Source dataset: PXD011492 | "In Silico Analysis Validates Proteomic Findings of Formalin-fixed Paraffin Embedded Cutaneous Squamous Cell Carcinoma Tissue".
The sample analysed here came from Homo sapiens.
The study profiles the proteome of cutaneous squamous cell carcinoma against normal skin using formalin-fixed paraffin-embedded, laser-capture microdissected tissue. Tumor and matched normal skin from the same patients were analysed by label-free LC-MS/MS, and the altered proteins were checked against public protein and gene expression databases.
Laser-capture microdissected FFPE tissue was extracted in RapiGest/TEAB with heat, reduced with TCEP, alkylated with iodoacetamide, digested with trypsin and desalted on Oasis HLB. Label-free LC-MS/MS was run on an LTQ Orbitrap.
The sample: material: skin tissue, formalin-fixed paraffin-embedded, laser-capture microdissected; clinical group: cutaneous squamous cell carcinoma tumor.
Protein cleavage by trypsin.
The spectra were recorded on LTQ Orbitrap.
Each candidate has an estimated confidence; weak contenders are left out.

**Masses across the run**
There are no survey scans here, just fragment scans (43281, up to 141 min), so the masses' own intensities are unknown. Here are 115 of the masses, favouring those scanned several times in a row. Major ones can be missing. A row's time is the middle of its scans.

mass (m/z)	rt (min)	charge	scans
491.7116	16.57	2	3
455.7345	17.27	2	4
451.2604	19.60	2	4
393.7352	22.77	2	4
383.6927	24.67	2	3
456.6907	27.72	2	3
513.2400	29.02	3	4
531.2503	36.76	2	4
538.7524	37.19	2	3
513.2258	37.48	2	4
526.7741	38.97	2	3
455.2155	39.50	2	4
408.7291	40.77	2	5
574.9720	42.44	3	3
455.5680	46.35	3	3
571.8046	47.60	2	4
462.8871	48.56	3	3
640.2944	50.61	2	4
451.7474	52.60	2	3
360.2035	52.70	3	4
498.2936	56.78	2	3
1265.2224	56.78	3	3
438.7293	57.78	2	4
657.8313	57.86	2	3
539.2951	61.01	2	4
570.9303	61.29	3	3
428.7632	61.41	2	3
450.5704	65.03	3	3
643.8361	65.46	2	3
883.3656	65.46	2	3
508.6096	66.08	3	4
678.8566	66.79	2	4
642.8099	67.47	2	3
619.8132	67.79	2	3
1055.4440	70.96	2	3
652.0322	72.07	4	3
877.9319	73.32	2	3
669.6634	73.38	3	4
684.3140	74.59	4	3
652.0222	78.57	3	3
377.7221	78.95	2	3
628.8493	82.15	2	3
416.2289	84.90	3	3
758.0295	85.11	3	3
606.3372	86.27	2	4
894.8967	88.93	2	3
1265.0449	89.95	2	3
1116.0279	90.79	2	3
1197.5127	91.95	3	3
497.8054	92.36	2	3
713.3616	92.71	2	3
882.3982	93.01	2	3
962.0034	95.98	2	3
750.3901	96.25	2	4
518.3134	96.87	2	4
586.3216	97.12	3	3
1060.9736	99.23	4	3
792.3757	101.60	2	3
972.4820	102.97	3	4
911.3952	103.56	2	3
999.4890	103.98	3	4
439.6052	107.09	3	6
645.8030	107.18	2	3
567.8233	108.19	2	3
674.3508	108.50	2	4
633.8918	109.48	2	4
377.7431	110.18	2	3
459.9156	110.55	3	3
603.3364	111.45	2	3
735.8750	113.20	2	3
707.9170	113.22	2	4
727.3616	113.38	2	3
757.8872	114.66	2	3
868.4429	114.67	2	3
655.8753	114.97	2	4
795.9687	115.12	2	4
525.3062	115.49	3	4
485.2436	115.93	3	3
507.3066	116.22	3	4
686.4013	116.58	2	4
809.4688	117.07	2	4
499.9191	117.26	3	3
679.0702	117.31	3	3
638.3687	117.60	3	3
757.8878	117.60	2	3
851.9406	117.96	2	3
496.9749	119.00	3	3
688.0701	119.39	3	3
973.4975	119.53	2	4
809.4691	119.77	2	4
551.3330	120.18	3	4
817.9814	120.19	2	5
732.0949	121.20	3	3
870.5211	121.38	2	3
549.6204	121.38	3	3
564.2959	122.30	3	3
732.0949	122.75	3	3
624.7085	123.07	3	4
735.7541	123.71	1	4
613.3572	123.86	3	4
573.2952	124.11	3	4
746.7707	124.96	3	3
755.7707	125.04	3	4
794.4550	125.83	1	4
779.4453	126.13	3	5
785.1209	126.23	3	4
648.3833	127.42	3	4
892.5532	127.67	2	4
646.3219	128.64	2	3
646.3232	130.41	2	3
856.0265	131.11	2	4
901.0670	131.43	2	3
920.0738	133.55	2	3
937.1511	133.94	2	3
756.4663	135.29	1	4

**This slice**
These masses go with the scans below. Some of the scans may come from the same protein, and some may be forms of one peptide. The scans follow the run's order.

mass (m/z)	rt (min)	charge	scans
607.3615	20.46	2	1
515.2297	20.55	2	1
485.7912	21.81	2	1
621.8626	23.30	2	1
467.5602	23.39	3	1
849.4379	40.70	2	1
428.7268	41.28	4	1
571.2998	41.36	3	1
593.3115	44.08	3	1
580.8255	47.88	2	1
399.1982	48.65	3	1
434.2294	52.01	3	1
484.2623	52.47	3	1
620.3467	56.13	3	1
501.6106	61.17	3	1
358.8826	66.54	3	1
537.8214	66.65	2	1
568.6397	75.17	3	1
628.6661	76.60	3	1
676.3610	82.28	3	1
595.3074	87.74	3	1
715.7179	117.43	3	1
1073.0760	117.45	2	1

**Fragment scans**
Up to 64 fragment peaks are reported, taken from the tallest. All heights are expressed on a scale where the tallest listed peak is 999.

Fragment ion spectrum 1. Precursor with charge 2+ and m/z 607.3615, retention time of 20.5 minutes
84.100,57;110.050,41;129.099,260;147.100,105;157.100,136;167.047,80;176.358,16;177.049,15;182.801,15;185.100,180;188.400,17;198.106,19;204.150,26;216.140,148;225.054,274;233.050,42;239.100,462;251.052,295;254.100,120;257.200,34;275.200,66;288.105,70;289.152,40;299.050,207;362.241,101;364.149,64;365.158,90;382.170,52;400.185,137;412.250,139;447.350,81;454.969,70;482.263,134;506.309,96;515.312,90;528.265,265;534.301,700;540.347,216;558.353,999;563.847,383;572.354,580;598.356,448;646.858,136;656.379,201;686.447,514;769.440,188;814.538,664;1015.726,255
Best hit: SPSQKKPVSKK (confidence 99%)
Assigned peaks:
m/z 157.100: a2
m/z 362.241: y3
m/z 382.170: b4-18
m/z 400.185: b4
m/z 412.250: int KPVS
m/z 506.309: y9-18^2+
m/z 515.312: y9^2+
m/z 528.265: b5
m/z 534.301: b10^2+
m/z 540.347: y5-18
m/z 558.353: y5
m/z 563.847: y10^2+
m/z 598.356: precursor-18^2+
m/z 656.379: b6
m/z 686.447: y6
m/z 814.538: y7

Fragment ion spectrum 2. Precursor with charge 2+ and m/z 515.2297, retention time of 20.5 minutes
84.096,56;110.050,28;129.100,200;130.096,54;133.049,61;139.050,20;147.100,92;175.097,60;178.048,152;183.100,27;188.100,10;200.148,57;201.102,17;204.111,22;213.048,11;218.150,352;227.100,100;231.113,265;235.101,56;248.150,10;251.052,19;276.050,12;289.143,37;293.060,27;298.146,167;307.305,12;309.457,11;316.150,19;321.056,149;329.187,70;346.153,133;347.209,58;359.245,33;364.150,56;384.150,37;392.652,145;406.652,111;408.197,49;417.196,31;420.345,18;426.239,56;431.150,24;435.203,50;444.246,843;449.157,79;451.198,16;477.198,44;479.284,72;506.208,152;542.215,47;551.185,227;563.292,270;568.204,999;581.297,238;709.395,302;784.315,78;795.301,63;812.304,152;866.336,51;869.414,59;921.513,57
Best hit: C(+57.02)C(+57.02)KHPEAK (confidence 99%)
Assigned peaks:
m/z 129.100: y1-18
m/z 218.150: y2
m/z 227.100: int PE
m/z 329.187: y3-18
m/z 406.652: b6^2+
m/z 426.239: y4-18
m/z 431.150: b3-18
m/z 444.246: y4
m/z 449.157: b3
m/z 563.292: y5-18
m/z 568.204: b4-18
m/z 581.297: y5
m/z 709.395: y6
m/z 784.315: a6
m/z 795.301: b6-17
m/z 812.304: b6
m/z 866.336: b7-17
m/z 869.414: y7

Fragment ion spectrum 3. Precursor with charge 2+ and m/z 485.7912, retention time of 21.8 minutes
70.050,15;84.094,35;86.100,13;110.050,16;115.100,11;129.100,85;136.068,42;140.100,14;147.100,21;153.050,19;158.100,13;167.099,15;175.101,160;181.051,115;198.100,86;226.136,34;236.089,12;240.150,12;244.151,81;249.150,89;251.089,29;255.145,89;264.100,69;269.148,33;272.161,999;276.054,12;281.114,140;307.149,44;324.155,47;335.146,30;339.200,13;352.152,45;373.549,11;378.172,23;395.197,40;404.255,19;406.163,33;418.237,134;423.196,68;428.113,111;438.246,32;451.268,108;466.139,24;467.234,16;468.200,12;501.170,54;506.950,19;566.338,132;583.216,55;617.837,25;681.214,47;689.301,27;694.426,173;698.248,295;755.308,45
Best hit: YIKKGHPK (confidence 90%)
Assigned peaks:
m/z 438.246: y4
m/z 566.338: y5
m/z 694.426: y6

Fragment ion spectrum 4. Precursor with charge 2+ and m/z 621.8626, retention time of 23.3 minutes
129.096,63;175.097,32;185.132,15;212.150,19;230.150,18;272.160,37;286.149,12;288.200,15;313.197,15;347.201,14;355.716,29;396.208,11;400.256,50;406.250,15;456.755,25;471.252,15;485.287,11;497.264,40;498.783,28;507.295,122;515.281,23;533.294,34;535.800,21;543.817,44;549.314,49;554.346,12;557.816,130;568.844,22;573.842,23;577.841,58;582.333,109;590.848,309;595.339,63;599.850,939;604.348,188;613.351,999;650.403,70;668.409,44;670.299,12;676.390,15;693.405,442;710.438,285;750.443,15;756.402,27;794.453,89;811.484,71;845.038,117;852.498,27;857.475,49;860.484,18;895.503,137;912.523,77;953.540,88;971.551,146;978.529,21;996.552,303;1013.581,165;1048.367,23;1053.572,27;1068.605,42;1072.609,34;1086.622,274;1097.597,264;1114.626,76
Best hit: KTTTTPGRKPR (confidence 99%)
Assigned peaks:
m/z 230.150: b2
m/z 406.250: y7^2+
m/z 498.783: y9-17^2+
m/z 507.295: y9^2+
m/z 515.281: b5-18
m/z 533.294: b5
m/z 549.314: y10-17^2+
m/z 557.816: y10^2+
m/z 613.351: precursor-17^2+
m/z 693.405: y6-17
m/z 710.438: y6
m/z 794.453: y7-17
m/z 811.484: y7
m/z 895.503: y8-17
m/z 912.523: y8
m/z 953.540: b9-18
m/z 971.551: b9
m/z 996.552: y9-17
m/z 1013.581: y9
m/z 1068.605: b10
m/z 1097.597: y10-17
m/z 1114.626: y10

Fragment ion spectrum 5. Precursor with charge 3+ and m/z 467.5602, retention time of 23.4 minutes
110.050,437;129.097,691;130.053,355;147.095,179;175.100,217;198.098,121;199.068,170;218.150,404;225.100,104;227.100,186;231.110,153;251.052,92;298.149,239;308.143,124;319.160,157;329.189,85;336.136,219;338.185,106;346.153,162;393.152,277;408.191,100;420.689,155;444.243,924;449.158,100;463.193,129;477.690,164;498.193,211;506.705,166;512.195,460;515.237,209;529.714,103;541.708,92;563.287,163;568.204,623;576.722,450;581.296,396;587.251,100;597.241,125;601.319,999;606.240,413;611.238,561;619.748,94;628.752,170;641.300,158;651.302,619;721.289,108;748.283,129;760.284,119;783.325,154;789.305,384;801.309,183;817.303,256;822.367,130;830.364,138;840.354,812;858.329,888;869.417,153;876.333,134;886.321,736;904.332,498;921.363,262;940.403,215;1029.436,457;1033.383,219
Relative to scan 2, the neutral mass is about 371.21 Da heavier. The peaks in common include scan 2's y2, y4, y5 and y7.
Best hit: VGSKC(+57.02)C(+57.02)KHPEAK (confidence 99%)
Assigned peaks:
m/z 218.150: y2
m/z 444.243: y4
m/z 515.237: y8^2+
m/z 563.287: y5-18
m/z 581.296: y5
m/z 651.302: y11^2+
m/z 869.417: y7
m/z 940.403: b8-17
m/z 1029.436: y8

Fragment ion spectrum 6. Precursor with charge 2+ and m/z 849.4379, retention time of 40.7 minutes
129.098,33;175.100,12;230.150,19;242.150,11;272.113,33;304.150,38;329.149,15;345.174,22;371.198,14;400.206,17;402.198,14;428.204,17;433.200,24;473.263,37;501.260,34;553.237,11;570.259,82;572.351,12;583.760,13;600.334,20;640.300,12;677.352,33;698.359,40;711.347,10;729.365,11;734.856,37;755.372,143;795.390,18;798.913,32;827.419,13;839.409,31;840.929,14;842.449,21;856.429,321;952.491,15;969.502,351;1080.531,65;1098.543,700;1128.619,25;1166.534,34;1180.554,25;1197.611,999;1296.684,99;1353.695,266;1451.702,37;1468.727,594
Best hit: TKDGVVEITGKHEER (confidence 99%)
Assigned peaks:
m/z 230.150: b2
m/z 345.174: b3
m/z 402.198: b4
m/z 433.200: y3
m/z 501.260: b5
m/z 553.237: y4-17
m/z 570.259: y4
m/z 600.334: b6
m/z 677.352: y12^2+
m/z 698.359: y5
m/z 729.365: b7
m/z 734.856: y13^2+
m/z 755.372: y6
m/z 798.913: y14^2+
m/z 840.929: precursor-17^2+
m/z 842.449: b8
m/z 856.429: y7
m/z 952.491: y8-17
m/z 969.502: y8
m/z 1080.531: y9-18
m/z 1098.543: y9
m/z 1128.619: b11
m/z 1197.611: y10
m/z 1296.684: y11
m/z 1353.695: y12
m/z 1451.702: y13-17
m/z 1468.727: y13

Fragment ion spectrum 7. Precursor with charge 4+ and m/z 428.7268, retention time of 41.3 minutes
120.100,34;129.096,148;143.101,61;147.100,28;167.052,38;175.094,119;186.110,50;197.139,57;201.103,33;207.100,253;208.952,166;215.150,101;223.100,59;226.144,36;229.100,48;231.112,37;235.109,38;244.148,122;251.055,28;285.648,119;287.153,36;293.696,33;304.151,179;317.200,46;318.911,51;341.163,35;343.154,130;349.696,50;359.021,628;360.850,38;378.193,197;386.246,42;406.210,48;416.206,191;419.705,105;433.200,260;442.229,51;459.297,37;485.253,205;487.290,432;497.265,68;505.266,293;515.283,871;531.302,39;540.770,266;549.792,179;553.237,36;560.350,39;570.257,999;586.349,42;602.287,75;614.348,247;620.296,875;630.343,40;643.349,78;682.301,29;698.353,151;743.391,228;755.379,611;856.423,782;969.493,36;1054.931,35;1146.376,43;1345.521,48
Relative to scan 6, the neutral mass is about 14.02 Da heavier. Recurring here: scan 6's y3, y4, y5, y6, y7 and y8. Moved by the same mass: that scan's b4 to 416.206, b5 to 515.283, b6 to 614.348, b7 to 743.391.
Best hit: TK(+14.02)DGVVEITGKHEER (confidence 75%); or TKD(+14.02)GVVEITGKHEER (confidence 10%); or something else (confidence 15%)
The fragments leave the site open.
Assigned peaks, taking the likeliest candidate:
m/z 341.163: y5-17^2+
m/z 378.193: y6^2+
m/z 416.206: b4
m/z 419.705: y7-18^2+
m/z 433.200: y3
m/z 485.253: y8^2+
m/z 497.265: b5-18
m/z 515.283: b5
m/z 540.770: y9-18^2+
m/z 553.237: y4-17
m/z 570.257: y4
m/z 586.349: a6
m/z 614.348: b6
m/z 698.353: y5
m/z 743.391: b7
m/z 755.379: y6
m/z 856.423: y7
m/z 969.493: y8

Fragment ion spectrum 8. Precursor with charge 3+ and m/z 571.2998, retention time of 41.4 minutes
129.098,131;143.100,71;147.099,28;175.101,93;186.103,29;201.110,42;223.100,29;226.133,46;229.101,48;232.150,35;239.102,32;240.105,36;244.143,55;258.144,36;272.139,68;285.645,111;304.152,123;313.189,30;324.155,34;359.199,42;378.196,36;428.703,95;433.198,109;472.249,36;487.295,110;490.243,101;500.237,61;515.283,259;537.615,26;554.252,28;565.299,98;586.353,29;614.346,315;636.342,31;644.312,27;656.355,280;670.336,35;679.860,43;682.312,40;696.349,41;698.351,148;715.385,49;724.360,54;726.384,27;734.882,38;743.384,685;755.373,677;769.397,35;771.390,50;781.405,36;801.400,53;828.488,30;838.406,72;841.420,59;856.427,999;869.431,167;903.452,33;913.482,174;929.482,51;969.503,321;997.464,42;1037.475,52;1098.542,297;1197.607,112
Relative to scan 6, this peptide measures about 14.02 Da heavier. Recurring here: that scan's y3, y5, y6, y7, y8, y9 and y10. Moved by the same mass: that scan's b3 to 359.199, b5 to 515.283, b6 to 614.346, b7 to 743.384.
Best hit: TK(+14.02)DGVVEITGKHEER (confidence 75%); or TKD(+14.02)GVVEITGKHEER (confidence 10%); or something else (confidence 15%)
The fragments leave the site open.
Assigned peaks, taking the likeliest candidate:
m/z 258.144: b5^2+
m/z 359.199: b3
m/z 378.196: y6^2+
m/z 433.198: y3
m/z 515.283: b5
m/z 537.615: y14^3+
m/z 565.299: precursor-18^3+
m/z 586.353: a6
m/z 614.346: b6
m/z 696.349: b13-17^2+
m/z 698.351: y5
m/z 734.882: y13^2+
m/z 743.384: b7
m/z 755.373: y6
m/z 769.397: b14^2+
m/z 838.406: y7-18
m/z 856.427: y7
m/z 969.503: y8
m/z 1098.542: y9
m/z 1197.607: y10

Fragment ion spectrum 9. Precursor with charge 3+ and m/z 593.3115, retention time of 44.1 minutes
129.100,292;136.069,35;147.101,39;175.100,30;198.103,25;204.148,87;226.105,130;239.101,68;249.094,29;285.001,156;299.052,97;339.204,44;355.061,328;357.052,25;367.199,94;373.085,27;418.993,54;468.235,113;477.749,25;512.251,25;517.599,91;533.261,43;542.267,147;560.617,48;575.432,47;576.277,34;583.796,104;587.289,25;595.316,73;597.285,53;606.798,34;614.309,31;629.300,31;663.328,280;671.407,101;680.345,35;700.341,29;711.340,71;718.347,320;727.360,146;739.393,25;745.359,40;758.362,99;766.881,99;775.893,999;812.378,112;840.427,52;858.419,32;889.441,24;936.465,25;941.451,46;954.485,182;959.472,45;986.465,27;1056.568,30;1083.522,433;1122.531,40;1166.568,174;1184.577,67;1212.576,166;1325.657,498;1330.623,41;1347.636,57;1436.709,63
Best hit: LEPIIEDAVEHEQKK (confidence 60%); or something else (confidence 40%)
Assigned peaks:
m/z 129.100: y1-18
m/z 533.261: y9-18^2+
m/z 542.267: y9^2+
m/z 606.798: y10^2+
m/z 663.328: y11^2+
m/z 1083.522: y9
m/z 1212.576: y10
m/z 1325.657: y11

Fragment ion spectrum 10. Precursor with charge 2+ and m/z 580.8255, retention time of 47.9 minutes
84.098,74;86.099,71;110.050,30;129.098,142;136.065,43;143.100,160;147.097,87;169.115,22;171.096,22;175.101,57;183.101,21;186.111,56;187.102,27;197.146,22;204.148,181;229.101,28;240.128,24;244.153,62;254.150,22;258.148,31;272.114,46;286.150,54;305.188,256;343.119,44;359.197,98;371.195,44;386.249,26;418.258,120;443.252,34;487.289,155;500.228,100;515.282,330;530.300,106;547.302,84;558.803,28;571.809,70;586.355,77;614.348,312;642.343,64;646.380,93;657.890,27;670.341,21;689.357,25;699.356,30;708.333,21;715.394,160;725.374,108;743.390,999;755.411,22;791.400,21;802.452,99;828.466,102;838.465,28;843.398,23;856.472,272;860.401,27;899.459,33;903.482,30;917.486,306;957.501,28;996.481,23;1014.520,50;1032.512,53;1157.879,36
Best hit: TK(+14.02)DGVVEITGK (confidence 90%)
Assigned peaks:
m/z 258.148: b5^2+
m/z 359.197: b3
m/z 418.258: y4
m/z 487.289: a5
m/z 515.282: b5
m/z 530.300: y10^2+
m/z 547.302: y5
m/z 586.355: a6
m/z 614.348: b6
m/z 646.380: y6
m/z 715.394: a7
m/z 725.374: b7-18
m/z 743.390: b7
m/z 802.452: y8
m/z 838.465: b8-18
m/z 856.472: b8
m/z 917.486: y9
m/z 957.501: b9

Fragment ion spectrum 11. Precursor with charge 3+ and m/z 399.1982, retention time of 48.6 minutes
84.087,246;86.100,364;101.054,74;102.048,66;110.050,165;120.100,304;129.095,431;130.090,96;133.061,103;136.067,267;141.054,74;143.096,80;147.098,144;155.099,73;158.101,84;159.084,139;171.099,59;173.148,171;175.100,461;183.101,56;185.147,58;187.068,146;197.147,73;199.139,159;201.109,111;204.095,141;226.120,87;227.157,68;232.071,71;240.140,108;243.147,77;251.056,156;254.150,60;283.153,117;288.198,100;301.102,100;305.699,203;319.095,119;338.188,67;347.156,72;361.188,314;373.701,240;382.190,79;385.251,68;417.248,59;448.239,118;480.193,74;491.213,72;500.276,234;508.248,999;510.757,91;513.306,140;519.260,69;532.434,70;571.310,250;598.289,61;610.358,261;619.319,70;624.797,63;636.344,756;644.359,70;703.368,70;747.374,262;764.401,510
Best hit: C(+57.02)ASLQKFGER (confidence 65%); or C(+57.02)ASIQKFGER (confidence 35%)
Leucine and isoleucine cannot be told apart here.
Assigned peaks, taking the likeliest candidate:
m/z 232.071: b2
m/z 373.701: y6-18^2+
m/z 508.248: y4
m/z 619.319: y5-17
m/z 636.344: y5
m/z 747.374: y6-17
m/z 764.401: y6

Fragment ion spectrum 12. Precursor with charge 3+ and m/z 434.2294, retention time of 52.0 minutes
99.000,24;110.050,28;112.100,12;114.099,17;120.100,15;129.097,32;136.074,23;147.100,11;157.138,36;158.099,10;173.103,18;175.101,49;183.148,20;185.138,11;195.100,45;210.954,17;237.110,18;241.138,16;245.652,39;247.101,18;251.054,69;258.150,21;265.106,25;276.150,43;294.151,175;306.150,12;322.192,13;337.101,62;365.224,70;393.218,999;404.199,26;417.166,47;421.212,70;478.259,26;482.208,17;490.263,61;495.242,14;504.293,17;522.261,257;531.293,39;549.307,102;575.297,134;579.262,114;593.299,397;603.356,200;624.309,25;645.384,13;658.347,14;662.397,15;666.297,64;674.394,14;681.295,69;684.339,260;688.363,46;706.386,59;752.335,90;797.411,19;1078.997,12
Best hit: no confident match

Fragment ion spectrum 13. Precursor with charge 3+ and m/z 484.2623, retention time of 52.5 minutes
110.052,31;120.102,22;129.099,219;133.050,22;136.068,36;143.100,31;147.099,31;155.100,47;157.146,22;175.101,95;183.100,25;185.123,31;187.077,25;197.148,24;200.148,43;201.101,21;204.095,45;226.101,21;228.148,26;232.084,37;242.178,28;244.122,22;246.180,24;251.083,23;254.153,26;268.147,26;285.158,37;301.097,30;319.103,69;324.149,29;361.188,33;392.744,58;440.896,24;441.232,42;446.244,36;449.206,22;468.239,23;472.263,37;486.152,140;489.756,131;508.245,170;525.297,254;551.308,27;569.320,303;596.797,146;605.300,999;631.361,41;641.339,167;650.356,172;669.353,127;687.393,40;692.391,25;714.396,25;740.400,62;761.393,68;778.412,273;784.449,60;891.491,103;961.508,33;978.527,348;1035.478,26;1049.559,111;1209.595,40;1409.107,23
Best hit: LKC(+57.02)ASLQK(+14.02)FGER (confidence 90%)
Assigned peaks:
m/z 319.103: int C(+57.02)AS
m/z 446.244: y7^2+
m/z 472.263: b8^2+
m/z 508.245: y4
m/z 596.797: y10-17^2+
m/z 605.300: y10^2+
m/z 650.356: y5
m/z 669.353: y11^2+
m/z 761.393: y6-17
m/z 778.412: y6
m/z 891.491: y7
m/z 961.508: y8-17
m/z 978.527: y8
m/z 1049.559: y9
m/z 1209.595: y10

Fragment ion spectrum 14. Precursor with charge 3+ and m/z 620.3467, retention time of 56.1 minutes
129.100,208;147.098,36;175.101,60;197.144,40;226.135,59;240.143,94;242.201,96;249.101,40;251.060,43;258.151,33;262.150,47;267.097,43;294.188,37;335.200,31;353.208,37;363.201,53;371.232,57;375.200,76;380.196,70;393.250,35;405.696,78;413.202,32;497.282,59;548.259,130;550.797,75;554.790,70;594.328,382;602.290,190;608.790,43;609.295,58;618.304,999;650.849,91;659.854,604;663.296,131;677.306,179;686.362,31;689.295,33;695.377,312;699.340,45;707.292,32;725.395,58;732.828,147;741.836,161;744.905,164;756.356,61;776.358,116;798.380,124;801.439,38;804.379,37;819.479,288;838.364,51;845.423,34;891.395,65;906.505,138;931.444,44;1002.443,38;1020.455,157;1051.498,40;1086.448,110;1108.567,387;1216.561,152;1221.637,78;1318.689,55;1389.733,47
Best hit: EKIVAPISDSPKPPPQR (confidence 99%)
Assigned peaks:
m/z 353.208: y6-17^2+
m/z 371.232: b3
m/z 413.202: int PISD
m/z 497.282: y4
m/z 554.790: y10^2+
m/z 594.328: y5
m/z 650.849: y12-18^2+
m/z 659.854: y12^2+
m/z 686.362: y13-18^2+
m/z 695.377: y13^2+
m/z 744.905: y14^2+
m/z 801.439: y15^2+
m/z 819.479: y7
m/z 906.505: y8
m/z 1108.567: y10
m/z 1221.637: y11
m/z 1318.689: y12
m/z 1389.733: y13

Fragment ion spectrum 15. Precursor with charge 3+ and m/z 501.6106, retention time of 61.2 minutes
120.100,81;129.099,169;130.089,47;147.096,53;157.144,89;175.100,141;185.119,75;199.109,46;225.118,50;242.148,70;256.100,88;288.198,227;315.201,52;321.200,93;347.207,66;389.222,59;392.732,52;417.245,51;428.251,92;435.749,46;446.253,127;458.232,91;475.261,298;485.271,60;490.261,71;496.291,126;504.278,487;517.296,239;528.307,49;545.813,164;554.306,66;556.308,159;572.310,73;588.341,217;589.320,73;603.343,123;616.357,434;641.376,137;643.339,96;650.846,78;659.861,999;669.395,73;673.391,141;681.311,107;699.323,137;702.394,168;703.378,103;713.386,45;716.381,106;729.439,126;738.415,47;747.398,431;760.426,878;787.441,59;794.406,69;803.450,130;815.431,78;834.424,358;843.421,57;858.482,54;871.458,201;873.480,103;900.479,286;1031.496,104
Best hit: ALSRQLSSGVSEIR (confidence 99%)
Assigned peaks:
m/z 288.198: y2
m/z 417.245: y3
m/z 428.251: b4
m/z 504.278: y4
m/z 556.308: b5
m/z 603.343: y5
m/z 643.339: y6-17
m/z 650.846: y12-18^2+
m/z 659.861: y12^2+
m/z 669.395: b6
m/z 716.381: y13^2+
m/z 738.415: b7-18
m/z 747.398: y7
m/z 834.424: y8
m/z 900.479: b9

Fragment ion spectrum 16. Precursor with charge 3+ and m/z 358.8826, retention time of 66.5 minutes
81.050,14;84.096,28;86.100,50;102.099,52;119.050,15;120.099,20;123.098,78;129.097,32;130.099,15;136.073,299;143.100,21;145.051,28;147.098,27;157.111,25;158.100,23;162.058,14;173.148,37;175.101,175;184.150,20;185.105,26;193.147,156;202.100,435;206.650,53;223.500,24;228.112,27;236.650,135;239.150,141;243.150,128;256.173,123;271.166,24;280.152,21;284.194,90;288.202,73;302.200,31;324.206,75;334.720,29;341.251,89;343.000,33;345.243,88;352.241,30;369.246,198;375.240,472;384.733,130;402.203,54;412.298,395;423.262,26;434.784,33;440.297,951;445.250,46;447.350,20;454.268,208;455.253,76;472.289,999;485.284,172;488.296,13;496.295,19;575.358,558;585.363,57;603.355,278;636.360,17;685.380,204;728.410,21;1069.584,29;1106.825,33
Best hit: VRIAYPSLR (confidence 99%)
Assigned peaks:
m/z 136.073: Imm-Y
m/z 236.650: y4^2+
m/z 239.150: b2-17
m/z 256.173: b2
m/z 288.202: y2
m/z 352.241: b3-17
m/z 375.240: y3
m/z 440.297: b4
m/z 455.253: y4-17
m/z 472.289: y4
m/z 488.296: y8^2+
m/z 603.355: b5

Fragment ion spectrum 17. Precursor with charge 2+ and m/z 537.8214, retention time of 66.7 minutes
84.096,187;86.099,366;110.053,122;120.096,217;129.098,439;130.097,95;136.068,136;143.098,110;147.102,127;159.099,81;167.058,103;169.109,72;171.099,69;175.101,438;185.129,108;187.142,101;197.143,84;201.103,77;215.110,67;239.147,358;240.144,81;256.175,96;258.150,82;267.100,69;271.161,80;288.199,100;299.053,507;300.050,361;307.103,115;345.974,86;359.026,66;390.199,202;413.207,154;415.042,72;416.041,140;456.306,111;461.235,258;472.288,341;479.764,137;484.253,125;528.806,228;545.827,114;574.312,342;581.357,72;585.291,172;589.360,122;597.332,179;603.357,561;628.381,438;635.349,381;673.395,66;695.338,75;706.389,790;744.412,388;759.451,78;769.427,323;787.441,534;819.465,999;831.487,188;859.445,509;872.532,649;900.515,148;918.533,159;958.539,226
Same neutral mass as scan 16, in a different charge state and at about the same time. The peaks in common include that scan's b2, b5, y2 and y4.
Best hit: VRIAYPSLR (confidence 99%)
Assigned peaks:
m/z 86.099: Imm-L/I
m/z 239.147: b2-17
m/z 256.175: b2
m/z 288.199: y2
m/z 461.235: int YPSL
m/z 472.288: y4
m/z 528.806: precursor-18^2+
m/z 603.357: b5
m/z 635.349: y5
m/z 706.389: y6
m/z 759.451: a7
m/z 769.427: b7-18
m/z 787.441: b7
m/z 819.465: y7
m/z 872.532: a8
m/z 900.515: b8
m/z 958.539: y8-17

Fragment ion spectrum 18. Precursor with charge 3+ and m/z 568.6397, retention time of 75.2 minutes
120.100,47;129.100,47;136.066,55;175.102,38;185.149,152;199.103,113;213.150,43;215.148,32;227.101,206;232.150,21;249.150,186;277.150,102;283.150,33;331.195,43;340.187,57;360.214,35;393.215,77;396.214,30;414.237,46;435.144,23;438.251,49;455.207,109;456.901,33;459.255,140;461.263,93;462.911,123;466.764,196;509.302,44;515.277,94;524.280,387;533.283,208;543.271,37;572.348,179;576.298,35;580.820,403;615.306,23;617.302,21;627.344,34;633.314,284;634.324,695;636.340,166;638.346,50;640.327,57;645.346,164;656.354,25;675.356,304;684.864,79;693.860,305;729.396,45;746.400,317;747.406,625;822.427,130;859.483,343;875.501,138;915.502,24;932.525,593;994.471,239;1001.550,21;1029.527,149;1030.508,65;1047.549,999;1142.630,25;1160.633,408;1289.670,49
Best hit: none found

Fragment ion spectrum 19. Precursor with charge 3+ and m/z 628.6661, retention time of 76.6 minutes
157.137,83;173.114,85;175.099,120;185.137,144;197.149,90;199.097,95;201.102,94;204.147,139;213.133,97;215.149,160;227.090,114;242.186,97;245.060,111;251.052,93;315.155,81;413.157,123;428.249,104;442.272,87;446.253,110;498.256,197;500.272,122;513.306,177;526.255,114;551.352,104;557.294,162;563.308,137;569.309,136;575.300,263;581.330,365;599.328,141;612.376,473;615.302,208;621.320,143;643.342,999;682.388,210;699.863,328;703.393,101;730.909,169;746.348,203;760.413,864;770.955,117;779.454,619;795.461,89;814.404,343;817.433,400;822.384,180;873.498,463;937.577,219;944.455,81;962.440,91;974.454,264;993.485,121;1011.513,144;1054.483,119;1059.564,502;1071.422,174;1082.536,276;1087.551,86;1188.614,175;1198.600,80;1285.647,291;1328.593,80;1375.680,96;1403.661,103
Best hit: EDLKLPEGELGKEIEGK (confidence 99%)
Assigned peaks:
m/z 428.249: y4-18
m/z 446.253: y4
m/z 557.294: y5-18
m/z 575.300: y5
m/z 581.330: b5-18
m/z 599.328: b5
m/z 643.342: y12^2+
m/z 699.863: y13^2+
m/z 703.393: y6
m/z 760.413: y7
m/z 873.498: y8
m/z 993.485: b9-18
m/z 1011.513: b9
m/z 1059.564: y10
m/z 1188.614: y11
m/z 1285.647: y12

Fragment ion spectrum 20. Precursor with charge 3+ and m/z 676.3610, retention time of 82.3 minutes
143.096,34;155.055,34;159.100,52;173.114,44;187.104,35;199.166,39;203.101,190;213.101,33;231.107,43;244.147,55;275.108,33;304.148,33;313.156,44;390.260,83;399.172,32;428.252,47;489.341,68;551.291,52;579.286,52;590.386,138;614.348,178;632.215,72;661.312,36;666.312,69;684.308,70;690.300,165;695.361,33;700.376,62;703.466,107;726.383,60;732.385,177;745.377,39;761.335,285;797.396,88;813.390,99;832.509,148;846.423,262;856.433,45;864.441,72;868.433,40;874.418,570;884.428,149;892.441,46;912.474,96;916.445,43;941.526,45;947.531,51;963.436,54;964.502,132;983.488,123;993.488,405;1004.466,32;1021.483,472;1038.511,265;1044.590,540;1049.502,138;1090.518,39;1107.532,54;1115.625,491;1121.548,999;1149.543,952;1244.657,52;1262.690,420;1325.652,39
Best hit: VSLDVNHFAPDELTVK(+14.02)TK (confidence 80%); or VSLDVNHFAPDELTVKTK(+14.02) (confidence 5%)
The fragments leave the site open.
Assigned peaks, taking the likeliest candidate:
m/z 187.104: b2
m/z 399.172: int NHF
m/z 489.341: y4
m/z 590.386: y5
m/z 700.376: y12^2+
m/z 703.466: y6
m/z 832.509: y7
m/z 864.441: y15^2+
m/z 912.474: y16-17^2+
m/z 947.531: y8
m/z 964.502: y17^2+
m/z 983.488: b9
m/z 1044.590: y9
m/z 1115.625: y10
m/z 1262.690: y11

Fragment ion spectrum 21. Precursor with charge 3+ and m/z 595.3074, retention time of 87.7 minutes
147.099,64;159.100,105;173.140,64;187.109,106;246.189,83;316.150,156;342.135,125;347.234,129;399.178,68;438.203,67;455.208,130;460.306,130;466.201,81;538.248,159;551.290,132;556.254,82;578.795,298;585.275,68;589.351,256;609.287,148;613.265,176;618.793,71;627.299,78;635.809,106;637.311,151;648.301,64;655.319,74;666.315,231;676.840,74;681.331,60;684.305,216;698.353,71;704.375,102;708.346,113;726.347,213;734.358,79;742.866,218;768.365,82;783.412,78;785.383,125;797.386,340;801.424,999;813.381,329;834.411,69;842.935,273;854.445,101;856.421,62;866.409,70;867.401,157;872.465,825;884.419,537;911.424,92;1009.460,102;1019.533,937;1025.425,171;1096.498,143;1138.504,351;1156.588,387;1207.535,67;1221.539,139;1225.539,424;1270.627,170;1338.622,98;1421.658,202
Best hit: VSLDVNHFAPDELTVK (confidence 99%)
Assigned peaks:
m/z 187.109: b2
m/z 316.150: int SLD
m/z 347.234: y3
m/z 455.208: int PDEL
m/z 460.306: y4
m/z 466.201: int DVNH
m/z 556.254: int PDELT
m/z 578.795: y10^2+
m/z 589.351: y5
m/z 627.299: y11-17^2+
m/z 635.809: y11^2+
m/z 676.840: y12-17^2+
m/z 704.375: y6
m/z 734.358: y13-17^2+
m/z 742.866: y13^2+
m/z 783.412: y7-18
m/z 801.424: y7
m/z 834.411: y15-17^2+
m/z 842.935: y15^2+
m/z 854.445: y8-18
m/z 872.465: y8
m/z 1019.533: y9
m/z 1156.588: y10
m/z 1270.627: y11

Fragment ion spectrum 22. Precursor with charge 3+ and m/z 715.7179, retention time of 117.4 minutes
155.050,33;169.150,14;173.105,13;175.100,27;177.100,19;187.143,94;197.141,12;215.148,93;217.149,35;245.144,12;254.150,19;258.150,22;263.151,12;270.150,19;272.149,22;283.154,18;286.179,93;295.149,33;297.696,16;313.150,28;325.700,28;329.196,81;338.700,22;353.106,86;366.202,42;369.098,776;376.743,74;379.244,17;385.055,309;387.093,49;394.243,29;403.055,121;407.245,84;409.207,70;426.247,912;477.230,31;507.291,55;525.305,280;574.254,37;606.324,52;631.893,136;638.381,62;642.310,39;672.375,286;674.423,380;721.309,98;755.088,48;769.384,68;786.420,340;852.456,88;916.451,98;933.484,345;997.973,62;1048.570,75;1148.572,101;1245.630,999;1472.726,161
Best hit: TLAVGTLPFPSQFNFVPPGR (confidence 99%)
Assigned peaks:
m/z 187.143: a2
m/z 286.179: b3
m/z 313.150: int PSQ
m/z 329.196: y3
m/z 426.247: y4
m/z 525.305: y5
m/z 574.254: int PSQFN
m/z 638.381: b7-18
m/z 672.375: y6
m/z 769.384: y7-17
m/z 786.420: y7
m/z 852.456: y15^2+
m/z 916.451: y8-17
m/z 933.484: y8
m/z 1148.572: y10
m/z 1245.630: y11
m/z 1472.726: y13-17

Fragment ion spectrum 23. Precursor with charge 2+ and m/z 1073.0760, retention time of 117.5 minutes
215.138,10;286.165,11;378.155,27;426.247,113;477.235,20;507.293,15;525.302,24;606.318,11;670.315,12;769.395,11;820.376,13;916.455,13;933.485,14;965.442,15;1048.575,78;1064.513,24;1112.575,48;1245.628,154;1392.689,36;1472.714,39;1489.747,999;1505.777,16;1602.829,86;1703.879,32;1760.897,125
Same neutral mass as scan 22, in a different charge state and at about the same time. Recurring here: that scan's y4, y8 and y11.
Best hit: TLAVGTLPFPSQFNFVPPGR (confidence 90%)
Assigned peaks:
m/z 215.138: b2
m/z 426.247: y4
m/z 525.302: b6-18
m/z 769.395: y7-17
m/z 916.455: y8-17
m/z 933.485: y8
m/z 1245.628: y11
m/z 1392.689: y12
m/z 1472.714: y13-17
m/z 1489.747: y13
m/z 1602.829: y14
m/z 1703.879: y15
m/z 1760.897: y16

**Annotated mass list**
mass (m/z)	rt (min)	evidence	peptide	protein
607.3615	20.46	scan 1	SPSQKKPVSKK	MACROH2A1
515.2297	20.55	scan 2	C(+57.02)C(+57.02)KHPEAK	ALB
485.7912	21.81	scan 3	YIKKGHPK	MACROH2A1
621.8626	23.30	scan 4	KTTTTPGRKPR	HMGA1
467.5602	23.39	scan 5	VGSKC(+57.02)C(+57.02)KHPEAK	ALB
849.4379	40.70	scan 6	TKDGVVEITGKHEER	HSPB1
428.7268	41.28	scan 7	TK(+14.02)DGVVEITGKHEER (site uncertain)	HSPB1
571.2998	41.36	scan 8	TK(+14.02)DGVVEITGKHEER (site uncertain)	HSPB1
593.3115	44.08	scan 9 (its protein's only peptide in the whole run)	LEPIIEDAVEHEQKK (uncertain)	UBP1, if the peptide is right (rests on one peptide)
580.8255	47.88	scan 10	TK(+14.02)DGVVEITGK	HSPB1
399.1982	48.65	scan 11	C(+57.02)ASLQKFGER (I or L uncertain)	ALB
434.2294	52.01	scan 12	no label	-
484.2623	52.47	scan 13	LKC(+57.02)ASLQK(+14.02)FGER	ALB
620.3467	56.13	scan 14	EKIVAPISDSPKPPPQR	PGLS
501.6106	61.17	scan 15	ALSRQLSSGVSEIR	HSPB1
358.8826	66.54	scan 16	VRIAYPSLR	MAGEA4
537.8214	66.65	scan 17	VRIAYPSLR	MAGEA4
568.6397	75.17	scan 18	no label	-
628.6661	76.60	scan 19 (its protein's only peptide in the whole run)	EDLKLPEGELGKEIEGK	EIF5A2 (rests on one peptide)
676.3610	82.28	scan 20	VSLDVNHFAPDELTVK(+14.02)TK (site uncertain)	HSPB1
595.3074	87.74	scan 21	VSLDVNHFAPDELTVK	HSPB1
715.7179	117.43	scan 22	TLAVGTLPFPSQFNFVPPGR	CMA1
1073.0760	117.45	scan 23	TLAVGTLPFPSQFNFVPPGR	CMA1

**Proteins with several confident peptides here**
- Scans 1 and 3: 2 peptides of Core histone macro-H2A.1 (MACROH2A1, O75367). These scans cover residues 31-38 and 138-148 of its 369 residues.
- Scans 2, 5, 11 and 13: 4 peptides of Albumin (ALB, P02768). These scans cover residues 222-233 and 457-468 of its 609 residues.
- Scans 6, 7, 8, 10, 15, 20 and 21: 5 peptides of Heat shock protein beta-1 (HSPB1, P04792). These scans cover residues 76-89 and 97-127 of its 205 residues.